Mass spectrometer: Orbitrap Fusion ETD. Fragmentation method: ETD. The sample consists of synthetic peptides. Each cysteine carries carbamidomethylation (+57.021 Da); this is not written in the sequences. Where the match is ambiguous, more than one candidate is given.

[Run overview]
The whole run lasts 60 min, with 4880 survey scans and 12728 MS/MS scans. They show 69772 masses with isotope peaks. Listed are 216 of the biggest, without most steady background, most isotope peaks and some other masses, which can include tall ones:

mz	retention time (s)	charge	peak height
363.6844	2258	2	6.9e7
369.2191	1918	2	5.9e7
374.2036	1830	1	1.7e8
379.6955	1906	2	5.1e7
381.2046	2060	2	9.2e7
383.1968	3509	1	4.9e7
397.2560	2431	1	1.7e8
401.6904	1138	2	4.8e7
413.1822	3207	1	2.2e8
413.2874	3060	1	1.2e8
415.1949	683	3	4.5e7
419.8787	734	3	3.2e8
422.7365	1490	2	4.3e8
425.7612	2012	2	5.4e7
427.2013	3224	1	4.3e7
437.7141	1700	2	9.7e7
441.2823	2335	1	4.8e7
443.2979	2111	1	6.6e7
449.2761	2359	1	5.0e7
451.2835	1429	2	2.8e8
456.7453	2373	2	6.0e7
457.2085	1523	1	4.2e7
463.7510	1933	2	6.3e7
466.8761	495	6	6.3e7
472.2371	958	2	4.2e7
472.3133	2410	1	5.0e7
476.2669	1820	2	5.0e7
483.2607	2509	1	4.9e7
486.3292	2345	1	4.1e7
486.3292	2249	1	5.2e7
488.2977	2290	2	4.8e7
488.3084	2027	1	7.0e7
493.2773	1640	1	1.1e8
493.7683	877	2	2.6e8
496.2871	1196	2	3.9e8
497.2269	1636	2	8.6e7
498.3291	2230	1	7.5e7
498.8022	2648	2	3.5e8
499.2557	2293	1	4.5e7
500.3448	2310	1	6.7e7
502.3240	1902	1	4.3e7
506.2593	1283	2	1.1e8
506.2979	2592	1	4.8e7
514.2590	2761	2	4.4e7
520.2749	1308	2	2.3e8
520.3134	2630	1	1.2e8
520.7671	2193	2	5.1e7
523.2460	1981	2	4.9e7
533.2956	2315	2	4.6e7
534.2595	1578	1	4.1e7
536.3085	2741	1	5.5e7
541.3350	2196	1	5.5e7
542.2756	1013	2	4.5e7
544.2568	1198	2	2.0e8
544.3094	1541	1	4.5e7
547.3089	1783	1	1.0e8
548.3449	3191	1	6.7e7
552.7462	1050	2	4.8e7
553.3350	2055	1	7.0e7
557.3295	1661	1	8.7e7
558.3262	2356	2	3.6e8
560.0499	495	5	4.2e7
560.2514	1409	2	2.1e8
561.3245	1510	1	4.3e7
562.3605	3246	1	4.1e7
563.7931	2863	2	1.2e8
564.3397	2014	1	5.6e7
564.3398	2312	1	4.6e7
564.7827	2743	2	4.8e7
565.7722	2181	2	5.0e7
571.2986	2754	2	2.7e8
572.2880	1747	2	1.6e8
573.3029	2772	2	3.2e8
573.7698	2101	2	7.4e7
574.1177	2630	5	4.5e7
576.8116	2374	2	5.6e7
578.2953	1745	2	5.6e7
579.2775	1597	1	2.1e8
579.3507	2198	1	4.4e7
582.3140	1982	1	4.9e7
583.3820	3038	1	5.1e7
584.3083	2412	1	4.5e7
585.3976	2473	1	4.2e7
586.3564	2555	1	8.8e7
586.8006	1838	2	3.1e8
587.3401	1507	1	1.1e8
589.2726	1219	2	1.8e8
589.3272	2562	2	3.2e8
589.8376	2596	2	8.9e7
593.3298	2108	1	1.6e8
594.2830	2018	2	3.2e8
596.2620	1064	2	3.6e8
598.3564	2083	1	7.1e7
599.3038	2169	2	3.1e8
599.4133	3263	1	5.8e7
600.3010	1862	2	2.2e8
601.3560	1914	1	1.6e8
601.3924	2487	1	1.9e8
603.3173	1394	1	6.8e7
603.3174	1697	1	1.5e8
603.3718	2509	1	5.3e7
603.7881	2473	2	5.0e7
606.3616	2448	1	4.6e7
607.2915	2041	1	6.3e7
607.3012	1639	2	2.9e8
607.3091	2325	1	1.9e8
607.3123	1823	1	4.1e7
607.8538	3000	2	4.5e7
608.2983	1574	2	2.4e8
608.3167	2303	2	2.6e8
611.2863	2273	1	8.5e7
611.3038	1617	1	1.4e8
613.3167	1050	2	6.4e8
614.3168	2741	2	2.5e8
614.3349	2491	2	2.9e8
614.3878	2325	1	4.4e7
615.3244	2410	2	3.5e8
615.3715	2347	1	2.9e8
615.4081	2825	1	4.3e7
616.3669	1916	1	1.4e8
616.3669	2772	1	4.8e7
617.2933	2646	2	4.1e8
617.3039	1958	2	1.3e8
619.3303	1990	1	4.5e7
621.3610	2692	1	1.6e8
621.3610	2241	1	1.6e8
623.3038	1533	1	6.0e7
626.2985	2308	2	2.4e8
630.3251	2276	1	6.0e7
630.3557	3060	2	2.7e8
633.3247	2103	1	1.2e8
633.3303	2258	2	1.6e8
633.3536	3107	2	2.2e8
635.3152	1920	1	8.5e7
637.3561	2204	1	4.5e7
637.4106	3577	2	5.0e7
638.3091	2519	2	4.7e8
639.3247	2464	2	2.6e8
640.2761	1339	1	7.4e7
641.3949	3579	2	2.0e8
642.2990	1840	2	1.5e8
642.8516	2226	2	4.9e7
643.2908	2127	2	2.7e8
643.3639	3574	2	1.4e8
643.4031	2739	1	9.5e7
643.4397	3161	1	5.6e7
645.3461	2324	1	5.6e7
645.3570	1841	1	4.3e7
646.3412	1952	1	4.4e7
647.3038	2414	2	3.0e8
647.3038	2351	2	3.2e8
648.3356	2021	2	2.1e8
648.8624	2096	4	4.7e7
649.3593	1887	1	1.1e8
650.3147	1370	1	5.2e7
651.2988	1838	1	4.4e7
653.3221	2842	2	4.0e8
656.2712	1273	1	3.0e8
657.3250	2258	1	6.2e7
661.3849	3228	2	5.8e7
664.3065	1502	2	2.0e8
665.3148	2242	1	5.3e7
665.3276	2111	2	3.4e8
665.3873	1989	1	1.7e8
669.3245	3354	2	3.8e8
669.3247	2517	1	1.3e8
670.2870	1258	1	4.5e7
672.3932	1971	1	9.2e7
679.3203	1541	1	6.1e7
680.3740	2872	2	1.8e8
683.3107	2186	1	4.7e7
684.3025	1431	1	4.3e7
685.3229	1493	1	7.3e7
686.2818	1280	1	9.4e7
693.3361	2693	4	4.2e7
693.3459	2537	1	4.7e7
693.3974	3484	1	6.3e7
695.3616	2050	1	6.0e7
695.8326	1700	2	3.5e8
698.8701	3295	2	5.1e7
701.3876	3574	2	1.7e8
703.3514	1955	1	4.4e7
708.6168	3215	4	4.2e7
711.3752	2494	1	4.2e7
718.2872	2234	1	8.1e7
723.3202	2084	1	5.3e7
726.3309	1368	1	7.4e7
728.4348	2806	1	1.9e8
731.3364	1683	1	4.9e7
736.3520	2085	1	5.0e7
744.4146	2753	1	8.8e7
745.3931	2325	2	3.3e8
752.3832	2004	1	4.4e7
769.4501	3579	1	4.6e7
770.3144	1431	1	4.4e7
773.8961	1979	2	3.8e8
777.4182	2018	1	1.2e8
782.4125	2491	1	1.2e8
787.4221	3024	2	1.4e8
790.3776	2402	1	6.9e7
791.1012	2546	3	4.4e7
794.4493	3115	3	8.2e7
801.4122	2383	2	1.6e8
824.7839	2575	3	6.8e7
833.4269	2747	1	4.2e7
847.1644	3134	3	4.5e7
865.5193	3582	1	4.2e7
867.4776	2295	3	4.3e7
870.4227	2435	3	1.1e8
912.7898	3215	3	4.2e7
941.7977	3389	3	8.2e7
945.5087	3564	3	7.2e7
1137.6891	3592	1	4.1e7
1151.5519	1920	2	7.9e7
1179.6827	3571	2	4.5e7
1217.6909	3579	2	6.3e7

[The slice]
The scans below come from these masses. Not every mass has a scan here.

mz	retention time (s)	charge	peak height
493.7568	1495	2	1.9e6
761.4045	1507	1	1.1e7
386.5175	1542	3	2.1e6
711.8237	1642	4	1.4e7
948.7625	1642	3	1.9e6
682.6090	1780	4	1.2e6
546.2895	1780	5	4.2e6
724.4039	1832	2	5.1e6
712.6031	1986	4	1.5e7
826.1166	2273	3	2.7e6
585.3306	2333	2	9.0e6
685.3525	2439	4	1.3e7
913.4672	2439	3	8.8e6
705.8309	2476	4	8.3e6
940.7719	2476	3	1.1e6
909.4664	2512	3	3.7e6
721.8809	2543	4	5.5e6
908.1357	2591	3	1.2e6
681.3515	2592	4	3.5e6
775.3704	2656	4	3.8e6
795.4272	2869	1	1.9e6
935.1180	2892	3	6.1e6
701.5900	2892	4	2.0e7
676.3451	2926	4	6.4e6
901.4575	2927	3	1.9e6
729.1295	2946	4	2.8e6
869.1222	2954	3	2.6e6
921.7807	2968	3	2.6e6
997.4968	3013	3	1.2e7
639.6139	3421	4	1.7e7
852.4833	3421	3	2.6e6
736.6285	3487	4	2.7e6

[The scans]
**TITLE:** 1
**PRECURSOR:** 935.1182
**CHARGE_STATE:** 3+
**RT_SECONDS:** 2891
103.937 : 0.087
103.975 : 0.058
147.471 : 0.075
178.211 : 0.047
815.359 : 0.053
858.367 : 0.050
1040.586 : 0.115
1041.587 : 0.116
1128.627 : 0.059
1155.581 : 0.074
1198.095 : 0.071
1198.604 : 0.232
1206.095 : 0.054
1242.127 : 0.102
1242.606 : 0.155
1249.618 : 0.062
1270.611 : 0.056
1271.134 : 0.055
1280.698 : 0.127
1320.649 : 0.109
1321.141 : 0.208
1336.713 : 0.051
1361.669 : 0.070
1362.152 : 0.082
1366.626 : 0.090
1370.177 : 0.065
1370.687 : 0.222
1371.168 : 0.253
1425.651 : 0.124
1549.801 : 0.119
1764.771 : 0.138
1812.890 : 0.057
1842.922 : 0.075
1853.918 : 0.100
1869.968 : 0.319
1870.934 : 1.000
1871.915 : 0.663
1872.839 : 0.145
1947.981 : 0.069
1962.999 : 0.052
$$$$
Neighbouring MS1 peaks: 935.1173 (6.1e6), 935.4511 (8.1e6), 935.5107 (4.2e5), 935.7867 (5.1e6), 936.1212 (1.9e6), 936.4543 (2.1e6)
Assigned peaks: z24++ isotope 1321.141, c16+ 1764.771, y11+ 1280.698, c13+ 1425.651, y14+ 1549.801, z9+ isotope 1041.587, z9+ 1040.586, z24++ 1320.649, z21++ 1198.095, z10+H+ 1128.627, y17+ 1962.999, c8+ 858.367
What it could be:
1) M[Oxidation]TGSSVFDYIHPGDHSEVLEQLGLR (0.60)

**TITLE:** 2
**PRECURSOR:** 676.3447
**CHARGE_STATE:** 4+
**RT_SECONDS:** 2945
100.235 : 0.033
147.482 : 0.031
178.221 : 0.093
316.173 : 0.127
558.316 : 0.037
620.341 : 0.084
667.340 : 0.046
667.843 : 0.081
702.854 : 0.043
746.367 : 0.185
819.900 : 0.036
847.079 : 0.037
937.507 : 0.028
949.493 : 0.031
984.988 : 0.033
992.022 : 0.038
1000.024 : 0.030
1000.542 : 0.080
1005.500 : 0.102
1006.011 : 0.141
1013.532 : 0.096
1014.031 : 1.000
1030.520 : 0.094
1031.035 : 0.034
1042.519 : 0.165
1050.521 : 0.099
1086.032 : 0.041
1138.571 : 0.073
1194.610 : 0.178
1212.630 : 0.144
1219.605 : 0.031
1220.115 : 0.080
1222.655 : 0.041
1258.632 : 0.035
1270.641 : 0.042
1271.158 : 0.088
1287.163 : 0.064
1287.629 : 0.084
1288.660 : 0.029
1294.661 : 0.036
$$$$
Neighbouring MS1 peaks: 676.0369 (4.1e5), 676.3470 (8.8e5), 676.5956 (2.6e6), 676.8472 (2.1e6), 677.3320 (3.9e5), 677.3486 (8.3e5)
Assigned peaks: z14++ 746.367, c22++ 1194.610, z19++ 1042.519, c11+ 1212.630, z3+ 316.173, c6+ 620.341, z23++ isotope 1220.115, c24++ 1287.163, z12++ 667.340, z13++ 702.854, z20++ 1086.032, z24+++ 847.079, z15++ 819.900, c23++ 1258.632, z23++ 1219.605, c9+ 937.507
What it could be:
1) FTAPVSGIFQFSASLHVDHSELQGK (0.99)

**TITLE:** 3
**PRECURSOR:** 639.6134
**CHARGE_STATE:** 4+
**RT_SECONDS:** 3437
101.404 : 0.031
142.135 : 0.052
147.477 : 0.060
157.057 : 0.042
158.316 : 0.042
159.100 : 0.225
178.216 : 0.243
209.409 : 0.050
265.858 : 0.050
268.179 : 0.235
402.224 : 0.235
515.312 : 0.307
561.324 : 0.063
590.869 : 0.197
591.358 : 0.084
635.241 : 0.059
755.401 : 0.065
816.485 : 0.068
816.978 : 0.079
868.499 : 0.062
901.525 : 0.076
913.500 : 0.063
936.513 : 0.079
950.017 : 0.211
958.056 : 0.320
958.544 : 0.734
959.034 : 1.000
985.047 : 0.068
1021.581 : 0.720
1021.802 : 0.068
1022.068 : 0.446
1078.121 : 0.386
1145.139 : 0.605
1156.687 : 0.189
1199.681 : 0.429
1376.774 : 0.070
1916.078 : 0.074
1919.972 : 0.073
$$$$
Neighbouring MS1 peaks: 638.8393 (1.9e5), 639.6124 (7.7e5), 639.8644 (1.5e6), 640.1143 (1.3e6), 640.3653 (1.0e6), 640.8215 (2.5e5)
Assigned peaks: c20++ 1021.581, z23++ 1145.139, c24++ 1199.681, c21++ 1078.121, z19++ 958.056, z5+ 515.312, z4+ 402.224, c2+ 268.179, z1+ 159.100, z12++ 590.869, z18++ 901.525, z16++ 816.485, c7+ 755.401, c8+ 868.499
What it could be:
1) LHTASDLLGNHSLGLPLITALVGSR (0.90)

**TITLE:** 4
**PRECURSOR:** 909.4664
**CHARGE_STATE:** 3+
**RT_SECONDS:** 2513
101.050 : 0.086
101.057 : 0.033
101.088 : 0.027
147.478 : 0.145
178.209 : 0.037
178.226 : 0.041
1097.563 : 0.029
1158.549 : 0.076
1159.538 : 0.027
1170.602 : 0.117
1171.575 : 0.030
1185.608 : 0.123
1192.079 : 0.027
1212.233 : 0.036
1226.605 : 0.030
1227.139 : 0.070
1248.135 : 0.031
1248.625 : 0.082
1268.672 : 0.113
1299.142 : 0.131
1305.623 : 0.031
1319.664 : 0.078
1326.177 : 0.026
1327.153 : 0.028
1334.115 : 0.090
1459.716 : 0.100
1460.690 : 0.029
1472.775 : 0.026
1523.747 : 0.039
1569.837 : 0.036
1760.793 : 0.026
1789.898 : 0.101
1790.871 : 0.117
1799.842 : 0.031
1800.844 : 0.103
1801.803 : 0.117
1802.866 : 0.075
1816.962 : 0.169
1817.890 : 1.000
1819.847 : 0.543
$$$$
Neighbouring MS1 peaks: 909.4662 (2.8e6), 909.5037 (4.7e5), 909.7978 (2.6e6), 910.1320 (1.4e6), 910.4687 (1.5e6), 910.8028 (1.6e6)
Assigned peaks: c24++ 1299.142, z22++ 1170.602, z12+ 1268.672, c13+ 1459.716, c23++ 1248.625, c10+ 1158.549, z23++ 1227.139, z15+ 1569.837, c22++ 1192.079, y14+ 1472.775
What it could be:
1) EQIFEASQAHLSTVPGSHIFEGITK (0.90)

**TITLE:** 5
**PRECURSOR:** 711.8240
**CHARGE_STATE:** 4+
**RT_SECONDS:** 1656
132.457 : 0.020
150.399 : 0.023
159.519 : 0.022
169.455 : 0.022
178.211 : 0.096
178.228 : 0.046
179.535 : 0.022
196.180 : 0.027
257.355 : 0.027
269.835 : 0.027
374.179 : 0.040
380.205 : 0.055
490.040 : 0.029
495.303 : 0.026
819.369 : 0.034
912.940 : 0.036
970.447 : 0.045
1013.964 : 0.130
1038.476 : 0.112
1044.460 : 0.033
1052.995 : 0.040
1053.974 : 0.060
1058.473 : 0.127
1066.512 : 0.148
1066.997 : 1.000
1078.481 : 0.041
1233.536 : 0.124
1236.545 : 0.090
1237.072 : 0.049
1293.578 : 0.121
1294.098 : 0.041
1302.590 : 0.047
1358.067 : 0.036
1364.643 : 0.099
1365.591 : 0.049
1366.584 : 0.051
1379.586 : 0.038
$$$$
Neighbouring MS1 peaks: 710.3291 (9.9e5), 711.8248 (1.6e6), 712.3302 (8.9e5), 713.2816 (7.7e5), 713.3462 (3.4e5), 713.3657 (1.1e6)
Assigned peaks: c18++ 1013.964, z21++ 1233.536, c23++ 1293.578, c22++ 1236.545, c4+ 380.205, c17++ 970.447, c19++ 1078.481, z3+ 374.179, c16++ 912.940, c7+ 819.369
What it could be:
1) APGHYEFTQVHNLPESDSESTQNEK (0.90)

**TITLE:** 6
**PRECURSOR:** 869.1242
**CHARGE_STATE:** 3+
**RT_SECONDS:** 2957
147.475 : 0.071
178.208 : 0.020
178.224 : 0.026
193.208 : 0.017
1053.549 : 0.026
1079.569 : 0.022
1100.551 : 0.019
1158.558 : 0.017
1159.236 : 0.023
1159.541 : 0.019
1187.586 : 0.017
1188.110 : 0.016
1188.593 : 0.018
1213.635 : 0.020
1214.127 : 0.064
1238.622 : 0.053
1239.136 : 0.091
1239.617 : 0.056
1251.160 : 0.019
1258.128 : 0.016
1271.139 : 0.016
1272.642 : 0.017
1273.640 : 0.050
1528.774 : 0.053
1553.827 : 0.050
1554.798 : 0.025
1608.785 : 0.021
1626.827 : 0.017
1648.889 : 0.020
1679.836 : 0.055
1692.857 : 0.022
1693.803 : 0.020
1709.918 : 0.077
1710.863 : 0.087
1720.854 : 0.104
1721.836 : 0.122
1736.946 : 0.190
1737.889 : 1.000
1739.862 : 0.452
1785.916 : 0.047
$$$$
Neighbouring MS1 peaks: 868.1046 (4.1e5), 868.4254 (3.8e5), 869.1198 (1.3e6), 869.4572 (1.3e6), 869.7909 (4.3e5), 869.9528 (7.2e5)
Assigned peaks: c24++ 1238.622, c15+ 1553.827, z10+ 1053.549, c11+ 1079.569, z24++ 1213.635, z22++ 1100.551, c23++ 1188.110
What it could be:
1) YLLTGEGAGTVFVIDEATGNIHVTK (0.90)

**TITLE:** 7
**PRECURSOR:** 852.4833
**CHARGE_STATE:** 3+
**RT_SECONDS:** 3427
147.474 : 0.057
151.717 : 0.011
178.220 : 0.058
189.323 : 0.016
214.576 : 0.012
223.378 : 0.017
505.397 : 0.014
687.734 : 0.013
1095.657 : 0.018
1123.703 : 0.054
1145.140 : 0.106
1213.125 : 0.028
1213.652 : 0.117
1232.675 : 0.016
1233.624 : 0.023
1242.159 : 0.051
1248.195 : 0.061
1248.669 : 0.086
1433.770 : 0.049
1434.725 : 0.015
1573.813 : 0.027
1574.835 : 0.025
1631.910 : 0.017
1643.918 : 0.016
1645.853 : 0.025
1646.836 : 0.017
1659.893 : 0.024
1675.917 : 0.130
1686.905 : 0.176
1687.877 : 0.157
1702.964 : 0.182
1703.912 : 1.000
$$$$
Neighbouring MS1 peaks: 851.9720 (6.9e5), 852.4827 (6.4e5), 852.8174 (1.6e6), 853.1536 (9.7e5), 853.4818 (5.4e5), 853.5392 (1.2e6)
Assigned peaks: z24++ 1213.652, z23++ 1145.140, z11+ 1123.703, c14+ 1433.770, z16+ 1631.910, c16+ 1643.918
What it could be:
1) LHTASDLLGNHSLGLPLITALVGSR (0.60)

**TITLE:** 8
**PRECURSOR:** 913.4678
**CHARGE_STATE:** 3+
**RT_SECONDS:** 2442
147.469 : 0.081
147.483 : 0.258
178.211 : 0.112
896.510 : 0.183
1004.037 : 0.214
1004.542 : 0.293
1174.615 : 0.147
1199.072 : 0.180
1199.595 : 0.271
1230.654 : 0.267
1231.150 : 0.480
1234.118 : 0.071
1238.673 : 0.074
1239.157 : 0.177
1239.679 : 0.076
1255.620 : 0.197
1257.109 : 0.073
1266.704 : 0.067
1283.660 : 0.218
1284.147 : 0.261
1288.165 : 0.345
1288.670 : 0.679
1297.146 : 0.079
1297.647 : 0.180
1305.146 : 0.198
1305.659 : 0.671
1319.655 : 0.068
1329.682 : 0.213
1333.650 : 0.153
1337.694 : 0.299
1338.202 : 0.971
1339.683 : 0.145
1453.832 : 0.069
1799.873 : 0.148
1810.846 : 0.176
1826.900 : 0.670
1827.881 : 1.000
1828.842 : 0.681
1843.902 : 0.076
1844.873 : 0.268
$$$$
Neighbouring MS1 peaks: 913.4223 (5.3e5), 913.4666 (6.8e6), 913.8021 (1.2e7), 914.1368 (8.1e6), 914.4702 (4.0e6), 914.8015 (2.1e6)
Assigned peaks: z23++ isotope 1288.670, z22++ isotope 1231.150, z23++ 1288.165, c16+ 1844.873, z22++ 1230.654, c23++ 1305.146, c22++ 1255.620, z8+H+ 896.510, c21++ 1199.072
What it could be:
1) M[Oxidation]DIQLDPARDDLPLM[Oxidation]ANTSHILVK (0.90)

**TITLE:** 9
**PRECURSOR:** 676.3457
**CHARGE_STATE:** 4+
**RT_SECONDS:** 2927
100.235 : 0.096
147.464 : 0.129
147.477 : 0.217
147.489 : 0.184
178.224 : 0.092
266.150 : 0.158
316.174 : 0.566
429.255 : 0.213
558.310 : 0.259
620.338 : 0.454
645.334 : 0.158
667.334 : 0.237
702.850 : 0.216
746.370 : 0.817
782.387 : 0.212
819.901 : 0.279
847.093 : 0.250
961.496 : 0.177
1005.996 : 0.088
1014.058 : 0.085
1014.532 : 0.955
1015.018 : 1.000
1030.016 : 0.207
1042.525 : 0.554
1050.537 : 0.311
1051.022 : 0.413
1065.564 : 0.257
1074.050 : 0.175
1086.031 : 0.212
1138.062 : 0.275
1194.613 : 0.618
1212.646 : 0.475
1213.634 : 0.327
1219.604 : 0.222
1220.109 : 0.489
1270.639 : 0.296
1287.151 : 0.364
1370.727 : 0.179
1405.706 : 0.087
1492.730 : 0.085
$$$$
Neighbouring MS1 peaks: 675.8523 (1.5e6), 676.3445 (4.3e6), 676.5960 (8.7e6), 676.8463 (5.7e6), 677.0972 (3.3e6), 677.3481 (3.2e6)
Same precursor as scan 2 and at about the same time. Shared peaks include that scan's z12++, z13++, z14++, z15++, z19++, z20++, z23++ and z24+++.
Assigned peaks: z14++ 746.370, c22++ 1194.613, z3+ 316.174, z19++ 1042.525, z23++ isotope 1220.109, c11+ 1212.646, c6+ 620.338, c24++ 1287.151, z15++ 819.901, c21++ 1138.062, z5+ 558.310, c10+ 1065.564, z24+++ 847.093, z12++ 667.334, z23++ 1219.604, z13++ 702.850, z4+ 429.255, z7+ 782.387, z20++ 1086.031, c19++ 1030.016, c13+ 1370.727, c18++ 961.496, z6+ 645.334, c2+ 266.150, z13+H+ 1405.706, z14+H+ 1492.730
What it could be:
1) FTAPVSGIFQFSASLHVDHSELQGK (0.99)

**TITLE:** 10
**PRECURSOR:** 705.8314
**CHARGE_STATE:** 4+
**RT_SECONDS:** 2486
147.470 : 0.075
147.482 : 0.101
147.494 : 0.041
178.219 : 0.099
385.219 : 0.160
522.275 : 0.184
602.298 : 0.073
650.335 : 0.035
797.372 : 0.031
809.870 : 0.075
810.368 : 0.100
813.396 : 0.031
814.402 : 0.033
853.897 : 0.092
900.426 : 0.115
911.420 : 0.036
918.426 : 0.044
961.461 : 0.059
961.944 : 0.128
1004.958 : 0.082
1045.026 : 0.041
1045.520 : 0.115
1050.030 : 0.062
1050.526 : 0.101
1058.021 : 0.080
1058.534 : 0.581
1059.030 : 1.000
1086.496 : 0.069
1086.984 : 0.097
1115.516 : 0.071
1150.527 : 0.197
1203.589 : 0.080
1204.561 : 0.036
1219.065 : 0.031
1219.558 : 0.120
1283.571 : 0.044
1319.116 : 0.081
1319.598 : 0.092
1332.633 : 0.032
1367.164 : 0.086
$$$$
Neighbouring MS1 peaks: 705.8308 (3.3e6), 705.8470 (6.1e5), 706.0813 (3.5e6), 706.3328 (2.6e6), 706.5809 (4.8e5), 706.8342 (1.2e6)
Assigned peaks: z19++ 1150.527, c5+ 522.275, c4+ 385.219, c8+ 900.426, c14++ isotope 810.368, z14++ 853.897, z17++ 1004.958, z10+ 1203.589, c14++ 809.870, z10++ 602.298, c10+ 1115.516, z18++ 1086.496, z16++ 961.461, c6+ 650.335, z11+ 1332.633, z20++ 1219.065, c7+ 813.396
What it could be:
1) APAQHQYSSQNLM[Oxidation]EM[Oxidation]VHCFVALAR (0.90)

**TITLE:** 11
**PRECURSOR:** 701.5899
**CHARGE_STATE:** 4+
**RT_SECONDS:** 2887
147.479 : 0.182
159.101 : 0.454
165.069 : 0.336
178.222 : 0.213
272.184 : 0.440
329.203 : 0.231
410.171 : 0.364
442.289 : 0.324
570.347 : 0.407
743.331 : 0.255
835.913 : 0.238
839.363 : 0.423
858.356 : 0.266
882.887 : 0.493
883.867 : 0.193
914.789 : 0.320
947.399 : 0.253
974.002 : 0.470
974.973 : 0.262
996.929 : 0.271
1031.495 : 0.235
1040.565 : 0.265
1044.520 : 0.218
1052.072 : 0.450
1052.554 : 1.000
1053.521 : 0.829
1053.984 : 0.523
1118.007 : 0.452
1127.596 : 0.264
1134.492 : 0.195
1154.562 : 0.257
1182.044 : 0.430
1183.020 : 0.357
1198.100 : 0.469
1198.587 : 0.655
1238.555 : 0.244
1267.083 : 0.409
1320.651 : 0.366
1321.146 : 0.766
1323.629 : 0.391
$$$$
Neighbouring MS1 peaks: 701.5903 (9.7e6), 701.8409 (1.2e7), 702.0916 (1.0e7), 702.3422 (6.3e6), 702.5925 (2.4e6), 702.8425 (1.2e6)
Assigned peaks: z24++ isotope 1321.146, c16++ 882.887, z17++ 974.002, z21++ 1198.100, z1+ 159.101, c20++ 1118.007, z2+ 272.184, c21++ 1182.044, c15++ 839.363, c23++ 1267.083, z5+ 570.347, c24++ 1323.629, z24++ 1320.651, c4+ 410.171, c1+ 165.069, z4+ 442.289, c18++ 996.929, c8+ 858.356, z10+ 1127.596, z20++ 1154.562, c7+ 743.331, c17++ 947.399, c22++ 1238.555, z15++ 835.913, z18++ 1031.495, z3+ 329.203, c10+ 1134.492
What it could be:
1) M[Oxidation]TGSSVFDYIHPGDHSEVLEQLGLR (0.99)

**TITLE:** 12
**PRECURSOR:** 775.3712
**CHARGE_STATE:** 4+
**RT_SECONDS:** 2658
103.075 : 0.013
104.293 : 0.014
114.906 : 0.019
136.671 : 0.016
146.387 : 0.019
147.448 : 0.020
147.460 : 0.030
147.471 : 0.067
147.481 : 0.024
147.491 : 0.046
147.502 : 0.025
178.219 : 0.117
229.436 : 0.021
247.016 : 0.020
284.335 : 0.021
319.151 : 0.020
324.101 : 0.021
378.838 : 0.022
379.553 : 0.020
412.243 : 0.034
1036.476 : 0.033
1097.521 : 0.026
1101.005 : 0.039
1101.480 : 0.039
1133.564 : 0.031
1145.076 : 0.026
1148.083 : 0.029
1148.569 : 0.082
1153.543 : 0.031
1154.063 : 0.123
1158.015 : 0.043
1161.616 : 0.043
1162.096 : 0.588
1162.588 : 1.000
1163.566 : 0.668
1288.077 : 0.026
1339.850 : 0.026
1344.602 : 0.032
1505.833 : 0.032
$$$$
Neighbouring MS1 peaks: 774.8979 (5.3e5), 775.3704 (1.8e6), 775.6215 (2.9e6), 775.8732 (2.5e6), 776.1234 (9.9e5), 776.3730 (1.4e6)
Assigned peaks: c19++ 1158.015, c18++ 1101.005, z4+ 412.243, c17++ 1036.476, c21++ 1288.077
What it could be:
1) WYNNQSLGHGSHSFIYYENM[Oxidation]LLGVPR (0.60)

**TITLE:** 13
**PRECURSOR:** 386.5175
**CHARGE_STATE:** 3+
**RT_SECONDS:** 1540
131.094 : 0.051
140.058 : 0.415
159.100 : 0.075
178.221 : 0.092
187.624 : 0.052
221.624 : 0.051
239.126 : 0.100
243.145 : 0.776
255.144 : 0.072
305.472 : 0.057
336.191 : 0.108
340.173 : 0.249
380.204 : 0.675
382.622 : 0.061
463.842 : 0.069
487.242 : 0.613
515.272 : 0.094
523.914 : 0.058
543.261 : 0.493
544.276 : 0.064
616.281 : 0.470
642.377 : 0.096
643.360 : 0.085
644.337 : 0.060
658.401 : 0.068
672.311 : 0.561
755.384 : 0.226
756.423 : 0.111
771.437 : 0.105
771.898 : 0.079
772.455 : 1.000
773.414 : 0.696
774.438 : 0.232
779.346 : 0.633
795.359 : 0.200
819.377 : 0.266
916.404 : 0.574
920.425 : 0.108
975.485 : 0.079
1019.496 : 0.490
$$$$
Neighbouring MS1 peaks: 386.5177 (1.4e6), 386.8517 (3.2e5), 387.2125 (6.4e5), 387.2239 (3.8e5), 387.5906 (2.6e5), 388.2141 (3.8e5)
Assigned peaks: -
What it could be: unknown

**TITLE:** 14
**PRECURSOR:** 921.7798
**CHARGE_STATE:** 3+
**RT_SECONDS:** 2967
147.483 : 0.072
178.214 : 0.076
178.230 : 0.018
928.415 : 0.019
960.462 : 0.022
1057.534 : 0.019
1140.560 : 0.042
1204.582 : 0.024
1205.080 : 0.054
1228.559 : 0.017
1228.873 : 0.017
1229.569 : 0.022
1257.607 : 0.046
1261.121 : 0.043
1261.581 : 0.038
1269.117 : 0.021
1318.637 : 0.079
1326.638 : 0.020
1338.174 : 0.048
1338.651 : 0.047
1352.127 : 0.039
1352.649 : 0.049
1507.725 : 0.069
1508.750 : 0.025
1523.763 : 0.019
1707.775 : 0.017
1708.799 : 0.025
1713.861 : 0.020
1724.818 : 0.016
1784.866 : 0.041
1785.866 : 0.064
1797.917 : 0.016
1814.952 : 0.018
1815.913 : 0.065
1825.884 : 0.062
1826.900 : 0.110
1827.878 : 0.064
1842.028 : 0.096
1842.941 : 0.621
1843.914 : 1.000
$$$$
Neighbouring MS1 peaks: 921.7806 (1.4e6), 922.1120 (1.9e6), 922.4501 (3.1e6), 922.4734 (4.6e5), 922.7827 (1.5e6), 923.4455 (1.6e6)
Assigned peaks: z24++ 1318.637, c13+ 1507.725, z22++ isotope 1205.080, z12+ 1257.607, z23++ 1261.121, z22++ 1204.582, c8+ 928.415, z10+ 1057.534, c15+ 1707.775
What it could be:
1) [Gln->pyro-Glu]-QDLEAAYHITDIHEALALSEVGNDR (0.90)

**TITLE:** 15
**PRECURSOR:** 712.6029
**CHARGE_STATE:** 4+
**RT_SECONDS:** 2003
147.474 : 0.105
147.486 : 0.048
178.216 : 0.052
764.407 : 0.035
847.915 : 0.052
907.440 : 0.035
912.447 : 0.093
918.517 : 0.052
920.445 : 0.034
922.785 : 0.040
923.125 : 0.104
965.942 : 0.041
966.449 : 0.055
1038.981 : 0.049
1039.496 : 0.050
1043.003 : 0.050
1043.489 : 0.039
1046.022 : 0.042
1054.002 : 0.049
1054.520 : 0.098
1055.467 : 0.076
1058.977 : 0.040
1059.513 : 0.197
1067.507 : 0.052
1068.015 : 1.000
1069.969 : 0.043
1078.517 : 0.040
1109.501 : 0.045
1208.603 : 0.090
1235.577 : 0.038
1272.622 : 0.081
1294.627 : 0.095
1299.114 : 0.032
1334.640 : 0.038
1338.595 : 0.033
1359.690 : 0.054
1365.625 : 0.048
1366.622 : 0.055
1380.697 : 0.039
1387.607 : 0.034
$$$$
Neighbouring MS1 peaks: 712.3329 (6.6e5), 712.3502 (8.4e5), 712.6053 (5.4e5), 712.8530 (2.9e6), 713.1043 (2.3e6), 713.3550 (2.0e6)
Assigned peaks: c15++ 912.447, c21++ 1208.603, c22++ 1272.622, z17++ isotope 966.449, c14++ 847.915, c8+ 918.517, c18++ 1043.003, z20++ 1109.501, z17++ 965.942, c19++ 1078.517, z19++ 1058.977, z7+ 764.407
What it could be:
1) HLIIHTGEKPYNCNEFGGAFIQSSK (0.90)

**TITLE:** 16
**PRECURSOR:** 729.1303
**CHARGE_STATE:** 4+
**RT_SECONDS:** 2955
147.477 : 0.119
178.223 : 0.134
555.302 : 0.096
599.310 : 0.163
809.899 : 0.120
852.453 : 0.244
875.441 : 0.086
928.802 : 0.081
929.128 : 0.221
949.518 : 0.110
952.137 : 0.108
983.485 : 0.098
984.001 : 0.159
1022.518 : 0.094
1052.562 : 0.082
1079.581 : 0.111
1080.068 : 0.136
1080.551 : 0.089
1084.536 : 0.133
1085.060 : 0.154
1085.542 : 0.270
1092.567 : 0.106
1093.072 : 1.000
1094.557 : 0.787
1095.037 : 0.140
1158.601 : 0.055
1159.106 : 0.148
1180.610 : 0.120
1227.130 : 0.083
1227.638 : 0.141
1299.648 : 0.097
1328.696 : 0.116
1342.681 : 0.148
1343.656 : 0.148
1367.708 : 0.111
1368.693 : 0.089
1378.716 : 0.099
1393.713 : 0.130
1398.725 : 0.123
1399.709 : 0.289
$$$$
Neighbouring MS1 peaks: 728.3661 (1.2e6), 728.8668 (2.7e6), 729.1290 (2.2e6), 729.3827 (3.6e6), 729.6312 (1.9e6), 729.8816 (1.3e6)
Assigned peaks: y8+ 852.453, z24+++ isotope 929.128, c5+ 599.310, z20++ isotope 1159.106, z21++ isotope 1227.638, c13++ 809.899, c20++ 1180.610, z9+ 949.518, c24++ 1378.716, c16++ 983.485, z5+ 555.302, c8+ 1022.518, z21++ 1227.130, z24+++ 928.802, z20++ 1158.601
What it could be:
1) LTTEHLYFTFNPHFISLPPSTPPTR (0.90)

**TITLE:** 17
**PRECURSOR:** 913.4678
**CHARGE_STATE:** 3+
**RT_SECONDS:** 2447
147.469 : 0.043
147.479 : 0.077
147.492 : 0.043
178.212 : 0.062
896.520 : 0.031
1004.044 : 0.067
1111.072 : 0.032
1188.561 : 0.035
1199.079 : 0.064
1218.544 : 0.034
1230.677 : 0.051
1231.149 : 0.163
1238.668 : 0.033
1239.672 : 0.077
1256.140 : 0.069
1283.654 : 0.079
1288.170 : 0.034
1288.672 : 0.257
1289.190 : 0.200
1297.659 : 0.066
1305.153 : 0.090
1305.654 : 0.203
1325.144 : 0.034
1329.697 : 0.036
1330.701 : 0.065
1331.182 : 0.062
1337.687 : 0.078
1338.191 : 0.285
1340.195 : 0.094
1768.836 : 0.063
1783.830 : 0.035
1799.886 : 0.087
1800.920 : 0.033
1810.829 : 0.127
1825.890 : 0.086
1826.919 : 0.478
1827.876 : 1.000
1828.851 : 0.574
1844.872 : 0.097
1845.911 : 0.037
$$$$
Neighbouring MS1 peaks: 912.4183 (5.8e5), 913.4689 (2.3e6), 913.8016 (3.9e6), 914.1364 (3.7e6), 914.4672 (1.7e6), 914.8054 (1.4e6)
The same precursor as scan 8 and at about the same time. Shared peaks include scan 8's c16+, c21++, c23++, z22++ and z23++.
Assigned peaks: c23++ isotope 1305.654, c16+ 1844.872, c23++ 1305.153, c21++ 1199.079, z22++ 1230.677, c10+ 1188.561, z23++ 1288.170, z8+H+ 896.520
What it could be:
1) M[Oxidation]DIQLDPARDDLPLM[Oxidation]ANTSHILVK (0.90)

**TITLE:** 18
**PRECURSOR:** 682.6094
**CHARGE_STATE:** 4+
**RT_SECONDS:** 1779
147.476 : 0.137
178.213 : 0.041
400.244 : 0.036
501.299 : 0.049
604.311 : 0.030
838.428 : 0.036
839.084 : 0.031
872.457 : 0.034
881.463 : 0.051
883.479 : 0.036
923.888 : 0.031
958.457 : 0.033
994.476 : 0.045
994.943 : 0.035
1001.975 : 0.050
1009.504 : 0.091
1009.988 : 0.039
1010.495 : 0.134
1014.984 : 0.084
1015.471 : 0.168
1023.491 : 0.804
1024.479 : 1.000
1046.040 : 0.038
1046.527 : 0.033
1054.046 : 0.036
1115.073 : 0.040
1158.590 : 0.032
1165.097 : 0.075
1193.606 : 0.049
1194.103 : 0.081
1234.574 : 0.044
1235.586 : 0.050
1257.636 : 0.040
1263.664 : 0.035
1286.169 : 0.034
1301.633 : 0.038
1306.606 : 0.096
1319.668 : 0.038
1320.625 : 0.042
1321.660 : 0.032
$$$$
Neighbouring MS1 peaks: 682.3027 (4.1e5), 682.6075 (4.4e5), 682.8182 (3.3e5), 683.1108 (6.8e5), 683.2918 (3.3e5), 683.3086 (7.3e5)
Assigned peaks: c22++ isotope 1194.103, c21++ 1165.097, c22++ 1193.606, c5+ 501.299, z19++ 1046.040, y8+ 883.479, z23+++ 838.428, z4+ 400.244, c8+ 872.457, c11++ 604.311
What it could be:
1) VVTPSHHPHTPLPTNQTPCPLGAIR (0.90)

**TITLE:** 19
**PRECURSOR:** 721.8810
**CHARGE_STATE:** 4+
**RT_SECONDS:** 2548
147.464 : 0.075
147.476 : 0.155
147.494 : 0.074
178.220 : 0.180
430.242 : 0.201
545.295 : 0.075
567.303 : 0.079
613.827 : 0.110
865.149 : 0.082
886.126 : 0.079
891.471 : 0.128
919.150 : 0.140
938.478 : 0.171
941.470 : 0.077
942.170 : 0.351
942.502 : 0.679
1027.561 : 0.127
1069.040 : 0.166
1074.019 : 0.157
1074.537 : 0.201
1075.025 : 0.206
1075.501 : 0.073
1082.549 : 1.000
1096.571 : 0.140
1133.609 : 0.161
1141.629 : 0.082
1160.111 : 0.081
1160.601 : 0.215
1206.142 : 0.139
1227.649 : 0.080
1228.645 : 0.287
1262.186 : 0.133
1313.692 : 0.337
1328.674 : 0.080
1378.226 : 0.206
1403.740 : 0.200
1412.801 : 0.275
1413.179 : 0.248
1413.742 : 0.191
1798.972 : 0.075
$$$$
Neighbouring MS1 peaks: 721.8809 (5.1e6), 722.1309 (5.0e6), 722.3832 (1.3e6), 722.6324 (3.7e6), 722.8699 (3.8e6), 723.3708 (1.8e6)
Assigned peaks: c23++ 1313.692, c21++ 1228.645, c24++ 1378.226, z4+ 430.242, c24+++ 919.150, z22++ 1262.186, c16++ 891.471, z18++ 1027.561, c20++ 1160.111, z5+ 567.303
What it could be:
1) DVMLENLALLTSLDVHH[Oxidation]QKQHLGEK (0.50)
2) DVM[Oxidation]LENLALLTSLDVHHQKQHLGEK (0.25)
3) DVMLENLALLTSLDVH[Oxidation]HQKQHLGEK (0.10)
The peaks do not settle the modification site.

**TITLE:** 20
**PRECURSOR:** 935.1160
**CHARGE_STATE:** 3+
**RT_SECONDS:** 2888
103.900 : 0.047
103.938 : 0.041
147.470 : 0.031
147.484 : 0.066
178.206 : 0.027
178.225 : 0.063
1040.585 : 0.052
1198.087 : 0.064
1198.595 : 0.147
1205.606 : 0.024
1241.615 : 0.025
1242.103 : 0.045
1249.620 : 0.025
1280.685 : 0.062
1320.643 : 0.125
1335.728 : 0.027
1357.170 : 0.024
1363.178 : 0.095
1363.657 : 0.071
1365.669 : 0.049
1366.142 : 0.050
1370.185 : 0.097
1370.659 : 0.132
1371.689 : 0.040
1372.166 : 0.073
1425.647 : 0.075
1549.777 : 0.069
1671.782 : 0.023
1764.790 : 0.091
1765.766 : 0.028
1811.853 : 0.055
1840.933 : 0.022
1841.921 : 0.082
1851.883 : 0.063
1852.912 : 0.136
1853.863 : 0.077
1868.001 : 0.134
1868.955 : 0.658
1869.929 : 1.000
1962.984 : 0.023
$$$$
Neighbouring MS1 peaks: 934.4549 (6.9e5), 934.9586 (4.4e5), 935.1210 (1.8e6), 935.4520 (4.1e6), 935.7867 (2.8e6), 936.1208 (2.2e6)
Assigned peaks: z21++ isotope 1198.595, z24++ 1320.643, c16+ 1764.790, c13+ 1425.647, z21++ 1198.087, z9+ 1040.585, z22++ 1241.615
What it could be:
1) M[Oxidation]TGSSVFDYIHPGDHSEVLEQLGLR (0.60)

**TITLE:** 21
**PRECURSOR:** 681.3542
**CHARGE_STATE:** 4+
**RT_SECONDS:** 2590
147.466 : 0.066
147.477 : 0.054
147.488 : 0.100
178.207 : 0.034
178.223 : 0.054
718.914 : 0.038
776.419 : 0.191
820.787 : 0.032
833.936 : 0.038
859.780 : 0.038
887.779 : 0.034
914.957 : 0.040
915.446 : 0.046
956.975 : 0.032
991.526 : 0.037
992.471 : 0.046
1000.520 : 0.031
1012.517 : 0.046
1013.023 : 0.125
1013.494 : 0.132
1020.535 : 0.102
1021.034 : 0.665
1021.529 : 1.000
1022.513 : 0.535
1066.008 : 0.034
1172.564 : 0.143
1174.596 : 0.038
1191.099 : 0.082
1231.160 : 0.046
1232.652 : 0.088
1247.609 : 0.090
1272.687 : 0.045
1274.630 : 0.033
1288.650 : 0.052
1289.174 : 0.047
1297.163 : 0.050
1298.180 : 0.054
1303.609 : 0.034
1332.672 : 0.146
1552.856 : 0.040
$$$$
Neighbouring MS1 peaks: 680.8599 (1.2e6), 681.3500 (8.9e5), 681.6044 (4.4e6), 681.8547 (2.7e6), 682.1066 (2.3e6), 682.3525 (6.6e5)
Relative to scan 8, this peptide measures about 15.99 Da lighter. Moved by the same mass, divided by the ion's charge: that scan's c21++ to 1191.099, c22++ to 1247.609, c23++ to 1297.163.
Assigned peaks: c18++ 1022.513, z14++ 776.419, c10+ 1172.564, c22++ 1247.609, c21++ 1191.099, c23++ 1297.163, z14+H+ 1552.856, c16++ 914.957, z15++ 833.936, z13++ 718.914, c19++ 1066.008, z22+++ 820.787
What it could be:
1) MDIQLDPARDDLPLM[Oxidation]ANTSHILVK (0.90)

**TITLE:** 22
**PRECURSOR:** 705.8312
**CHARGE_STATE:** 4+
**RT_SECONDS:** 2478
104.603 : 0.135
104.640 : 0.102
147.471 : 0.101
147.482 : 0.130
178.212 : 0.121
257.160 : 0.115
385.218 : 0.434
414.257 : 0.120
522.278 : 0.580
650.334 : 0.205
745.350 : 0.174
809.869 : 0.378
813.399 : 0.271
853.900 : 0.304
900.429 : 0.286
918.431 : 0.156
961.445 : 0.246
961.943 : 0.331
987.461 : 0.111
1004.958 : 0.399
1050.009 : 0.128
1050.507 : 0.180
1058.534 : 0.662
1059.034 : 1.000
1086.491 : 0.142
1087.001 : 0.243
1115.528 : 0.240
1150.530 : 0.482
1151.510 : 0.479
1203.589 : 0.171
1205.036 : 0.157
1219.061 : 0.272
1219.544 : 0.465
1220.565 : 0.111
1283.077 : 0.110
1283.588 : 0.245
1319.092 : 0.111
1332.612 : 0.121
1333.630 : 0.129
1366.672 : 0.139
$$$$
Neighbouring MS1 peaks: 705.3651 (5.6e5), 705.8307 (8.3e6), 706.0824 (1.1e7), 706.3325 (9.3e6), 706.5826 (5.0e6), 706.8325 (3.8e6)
The same precursor as scan 10 and at about the same time. The peaks in common include that scan's z10+, z11+, z14++, z16++, z17++, z18++, z19++ and z20++.
Assigned peaks: c5+ 522.278, z19++ 1150.530, c4+ 385.218, z17++ 1004.958, c14++ 809.869, z16++ isotope 961.943, z14++ 853.900, c8+ 900.429, z20++ 1219.061, c7+ 813.399, z16++ 961.445, z21++ isotope 1283.588, z18++ isotope 1087.001, c10+ 1115.528, c6+ 650.334, c13++ 745.350, z10+ 1203.589, z18++ 1086.491, z11+H+ 1333.630, z11+ 1332.612, z4+ 414.257, c3+ 257.160, c9+ 987.461, z21++ 1283.077
What it could be:
1) APAQHQYSSQNLM[Oxidation]EM[Oxidation]VHCFVALAR (0.90)

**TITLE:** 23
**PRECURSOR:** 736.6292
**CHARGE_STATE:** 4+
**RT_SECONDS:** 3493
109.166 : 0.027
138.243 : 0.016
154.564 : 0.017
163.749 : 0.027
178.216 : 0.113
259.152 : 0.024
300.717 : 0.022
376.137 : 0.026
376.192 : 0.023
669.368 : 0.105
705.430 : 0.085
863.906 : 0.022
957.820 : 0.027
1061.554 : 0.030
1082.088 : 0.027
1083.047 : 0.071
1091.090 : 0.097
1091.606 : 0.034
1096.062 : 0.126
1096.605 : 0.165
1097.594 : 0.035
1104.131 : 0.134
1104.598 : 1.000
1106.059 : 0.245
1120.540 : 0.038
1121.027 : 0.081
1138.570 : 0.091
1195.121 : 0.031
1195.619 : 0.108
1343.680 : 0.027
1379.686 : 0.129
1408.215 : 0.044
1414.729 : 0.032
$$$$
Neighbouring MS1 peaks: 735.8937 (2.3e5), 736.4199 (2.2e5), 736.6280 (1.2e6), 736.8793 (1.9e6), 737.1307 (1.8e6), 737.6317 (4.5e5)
Assigned peaks: z6+ 669.368, c19++ 1138.570, c6+ 705.430, z19++ 1120.540, c20++ 1195.121, c23++ 1343.680, z2+ 259.152, z14++ 863.906
What it could be:
1) GLLTFRDVAVEFSLEEWEHLEPAQK (0.60)

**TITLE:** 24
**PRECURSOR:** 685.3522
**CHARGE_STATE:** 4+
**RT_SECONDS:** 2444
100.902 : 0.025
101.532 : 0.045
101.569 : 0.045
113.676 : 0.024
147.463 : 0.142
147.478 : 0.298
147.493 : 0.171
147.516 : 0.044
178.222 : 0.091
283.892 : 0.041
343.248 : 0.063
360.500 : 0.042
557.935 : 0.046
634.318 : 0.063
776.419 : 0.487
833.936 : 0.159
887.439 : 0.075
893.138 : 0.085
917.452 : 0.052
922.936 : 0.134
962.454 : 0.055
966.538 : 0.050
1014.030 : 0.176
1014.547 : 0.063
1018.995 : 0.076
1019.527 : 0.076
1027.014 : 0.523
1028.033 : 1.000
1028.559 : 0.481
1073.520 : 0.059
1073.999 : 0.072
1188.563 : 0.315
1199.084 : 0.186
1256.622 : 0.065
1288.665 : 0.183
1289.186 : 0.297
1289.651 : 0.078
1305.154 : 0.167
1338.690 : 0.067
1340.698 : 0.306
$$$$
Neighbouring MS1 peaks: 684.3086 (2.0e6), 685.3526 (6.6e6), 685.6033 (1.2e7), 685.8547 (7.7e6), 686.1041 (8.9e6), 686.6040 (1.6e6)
Same neutral mass as scan 17, at another charge and at about the same time. Shared peaks include scan 17's c10+, c21++ and c23++.
Assigned peaks: z14++ 776.419, c10+ 1188.563, c21++ 1199.084, c23++ 1305.154, z15++ 833.936, c16++ 922.936, c15++ 887.439, c19++ 1073.999, c5+ 634.318, z3+ 343.248, c9+ 1073.520, c8+ 917.452, z9+ 966.538
What it could be:
1) M[Oxidation]DIQLDPARDDLPLM[Oxidation]ANTSHILVK (0.90)

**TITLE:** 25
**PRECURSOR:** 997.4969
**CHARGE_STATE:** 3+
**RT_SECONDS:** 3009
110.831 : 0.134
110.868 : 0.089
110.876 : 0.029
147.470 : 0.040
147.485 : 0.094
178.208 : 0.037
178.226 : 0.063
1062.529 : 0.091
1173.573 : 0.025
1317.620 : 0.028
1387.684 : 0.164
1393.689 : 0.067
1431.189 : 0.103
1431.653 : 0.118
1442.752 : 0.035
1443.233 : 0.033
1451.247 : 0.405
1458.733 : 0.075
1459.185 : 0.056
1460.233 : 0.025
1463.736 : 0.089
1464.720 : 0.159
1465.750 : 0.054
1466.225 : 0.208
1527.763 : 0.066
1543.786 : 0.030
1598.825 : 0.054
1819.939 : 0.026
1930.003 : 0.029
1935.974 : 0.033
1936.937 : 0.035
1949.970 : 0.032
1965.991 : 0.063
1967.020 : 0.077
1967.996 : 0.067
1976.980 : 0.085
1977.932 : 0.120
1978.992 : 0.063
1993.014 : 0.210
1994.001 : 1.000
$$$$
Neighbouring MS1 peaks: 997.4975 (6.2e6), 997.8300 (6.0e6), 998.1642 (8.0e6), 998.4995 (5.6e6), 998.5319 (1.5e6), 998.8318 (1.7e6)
Assigned peaks: z23++ 1387.684, c13+ 1464.720, z24++ 1431.189, c9+ 1062.529, c12+ 1393.689, z12+ 1527.763, z13+ 1598.825, z16+ 1930.003, c16+ 1819.939, z9+H+ 1173.573
What it could be:
1) LSHDTYSLQLM[Oxidation]AALLENECQILQQR (0.90)

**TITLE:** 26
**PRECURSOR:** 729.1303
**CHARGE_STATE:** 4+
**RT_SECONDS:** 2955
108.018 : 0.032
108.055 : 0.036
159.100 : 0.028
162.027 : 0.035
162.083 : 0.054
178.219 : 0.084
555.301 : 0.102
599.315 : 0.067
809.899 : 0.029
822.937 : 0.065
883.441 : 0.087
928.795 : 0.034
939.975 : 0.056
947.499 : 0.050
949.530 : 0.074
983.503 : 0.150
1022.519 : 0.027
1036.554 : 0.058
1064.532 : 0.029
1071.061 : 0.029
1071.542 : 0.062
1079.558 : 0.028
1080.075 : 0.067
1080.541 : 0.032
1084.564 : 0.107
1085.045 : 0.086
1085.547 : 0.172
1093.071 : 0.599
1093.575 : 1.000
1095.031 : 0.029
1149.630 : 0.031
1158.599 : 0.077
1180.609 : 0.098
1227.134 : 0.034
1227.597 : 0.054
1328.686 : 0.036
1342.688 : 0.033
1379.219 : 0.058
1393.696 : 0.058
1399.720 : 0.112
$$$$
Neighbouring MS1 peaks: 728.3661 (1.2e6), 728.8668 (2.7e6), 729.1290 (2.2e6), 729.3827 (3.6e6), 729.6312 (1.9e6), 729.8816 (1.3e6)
Same precursor as scan 16 and at about the same time. Recurring here: that scan's c13++, c16++, c20++, z5+, z9+, z20++, z21++ and z24+++.
Assigned peaks: c16++ 983.503, z5+ 555.301, c20++ 1180.609, c14++ 883.441, z20++ 1158.599, z9+ 949.530, c5+ 599.315, z15++ 822.937, z10+ 1036.554, c15++ 939.975, z21++ 1227.134, z24+++ 928.795, z11+ 1149.630, c13++ 809.899, z1+ 159.100, c8+ 1022.519
What it could be:
1) LTTEHLYFTFNPHFISLPPSTPPTR (0.90)

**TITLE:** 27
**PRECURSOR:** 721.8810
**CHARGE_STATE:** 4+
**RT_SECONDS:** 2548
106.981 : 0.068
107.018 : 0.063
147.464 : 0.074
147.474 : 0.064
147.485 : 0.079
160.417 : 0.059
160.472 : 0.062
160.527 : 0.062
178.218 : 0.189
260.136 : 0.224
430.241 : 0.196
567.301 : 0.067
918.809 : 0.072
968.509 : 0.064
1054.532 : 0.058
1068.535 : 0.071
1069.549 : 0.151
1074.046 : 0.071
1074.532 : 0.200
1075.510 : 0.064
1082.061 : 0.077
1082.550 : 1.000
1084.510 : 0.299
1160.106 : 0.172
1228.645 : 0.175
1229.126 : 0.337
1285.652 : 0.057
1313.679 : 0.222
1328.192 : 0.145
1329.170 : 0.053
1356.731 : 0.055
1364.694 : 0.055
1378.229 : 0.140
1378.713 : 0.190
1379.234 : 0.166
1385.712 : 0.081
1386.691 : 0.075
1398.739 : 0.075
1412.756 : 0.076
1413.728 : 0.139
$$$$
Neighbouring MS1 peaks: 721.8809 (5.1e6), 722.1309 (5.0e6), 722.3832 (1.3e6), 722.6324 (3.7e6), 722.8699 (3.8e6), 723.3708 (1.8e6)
Assigned peaks: z2+ 260.136, c23++ 1313.679, z4+ 430.241, c21++ 1228.645, c20++ 1160.106, z5+ 567.301
What it could be:
1) DVM[Oxidation]LENLALLTSLDVHHQKQHLGEK (0.60)

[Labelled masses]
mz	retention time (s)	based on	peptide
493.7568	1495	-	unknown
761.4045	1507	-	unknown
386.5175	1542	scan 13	unknown
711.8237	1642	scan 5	APGHYEFTQVHNLPESDSESTQNEK
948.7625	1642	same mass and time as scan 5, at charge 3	APGHYEFTQVHNLPESDSESTQNEK
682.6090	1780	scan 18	VVTPSHHPHTPLPTNQTPCPLGAIR
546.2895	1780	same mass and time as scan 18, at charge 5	VVTPSHHPHTPLPTNQTPCPLGAIR
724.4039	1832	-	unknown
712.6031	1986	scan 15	HLIIHTGEKPYNCNEFGGAFIQSSK
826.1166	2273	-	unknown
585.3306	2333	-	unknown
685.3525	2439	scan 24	M[Oxidation]DIQLDPARDDLPLM[Oxidation]ANTSHILVK
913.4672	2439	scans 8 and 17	M[Oxidation]DIQLDPARDDLPLM[Oxidation]ANTSHILVK
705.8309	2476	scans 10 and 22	APAQHQYSSQNLM[Oxidation]EM[Oxidation]VHCFVALAR
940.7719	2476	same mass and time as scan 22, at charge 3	APAQHQYSSQNLM[Oxidation]EM[Oxidation]VHCFVALAR
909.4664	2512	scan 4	EQIFEASQAHLSTVPGSHIFEGITK
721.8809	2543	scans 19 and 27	DVM[Oxidation]LENLALLTSLDVHHQKQHLGEK (uncertain)
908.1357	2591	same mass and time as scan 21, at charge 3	MDIQLDPARDDLPLM[Oxidation]ANTSHILVK
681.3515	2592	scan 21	MDIQLDPARDDLPLM[Oxidation]ANTSHILVK
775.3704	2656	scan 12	WYNNQSLGHGSHSFIYYENM[Oxidation]LLGVPR (uncertain)
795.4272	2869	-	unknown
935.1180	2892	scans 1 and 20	M[Oxidation]TGSSVFDYIHPGDHSEVLEQLGLR (uncertain)
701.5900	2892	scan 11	M[Oxidation]TGSSVFDYIHPGDHSEVLEQLGLR
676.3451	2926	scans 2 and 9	FTAPVSGIFQFSASLHVDHSELQGK
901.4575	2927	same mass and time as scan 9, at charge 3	FTAPVSGIFQFSASLHVDHSELQGK
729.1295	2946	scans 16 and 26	LTTEHLYFTFNPHFISLPPSTPPTR
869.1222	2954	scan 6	YLLTGEGAGTVFVIDEATGNIHVTK
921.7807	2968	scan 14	[Gln->pyro-Glu]-QDLEAAYHITDIHEALALSEVGNDR
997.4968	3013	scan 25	LSHDTYSLQLM[Oxidation]AALLENECQILQQR
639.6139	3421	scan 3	LHTASDLLGNHSLGLPLITALVGSR
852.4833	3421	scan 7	LHTASDLLGNHSLGLPLITALVGSR (uncertain)
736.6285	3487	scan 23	GLLTFRDVAVEFSLEEWEHLEPAQK (uncertain)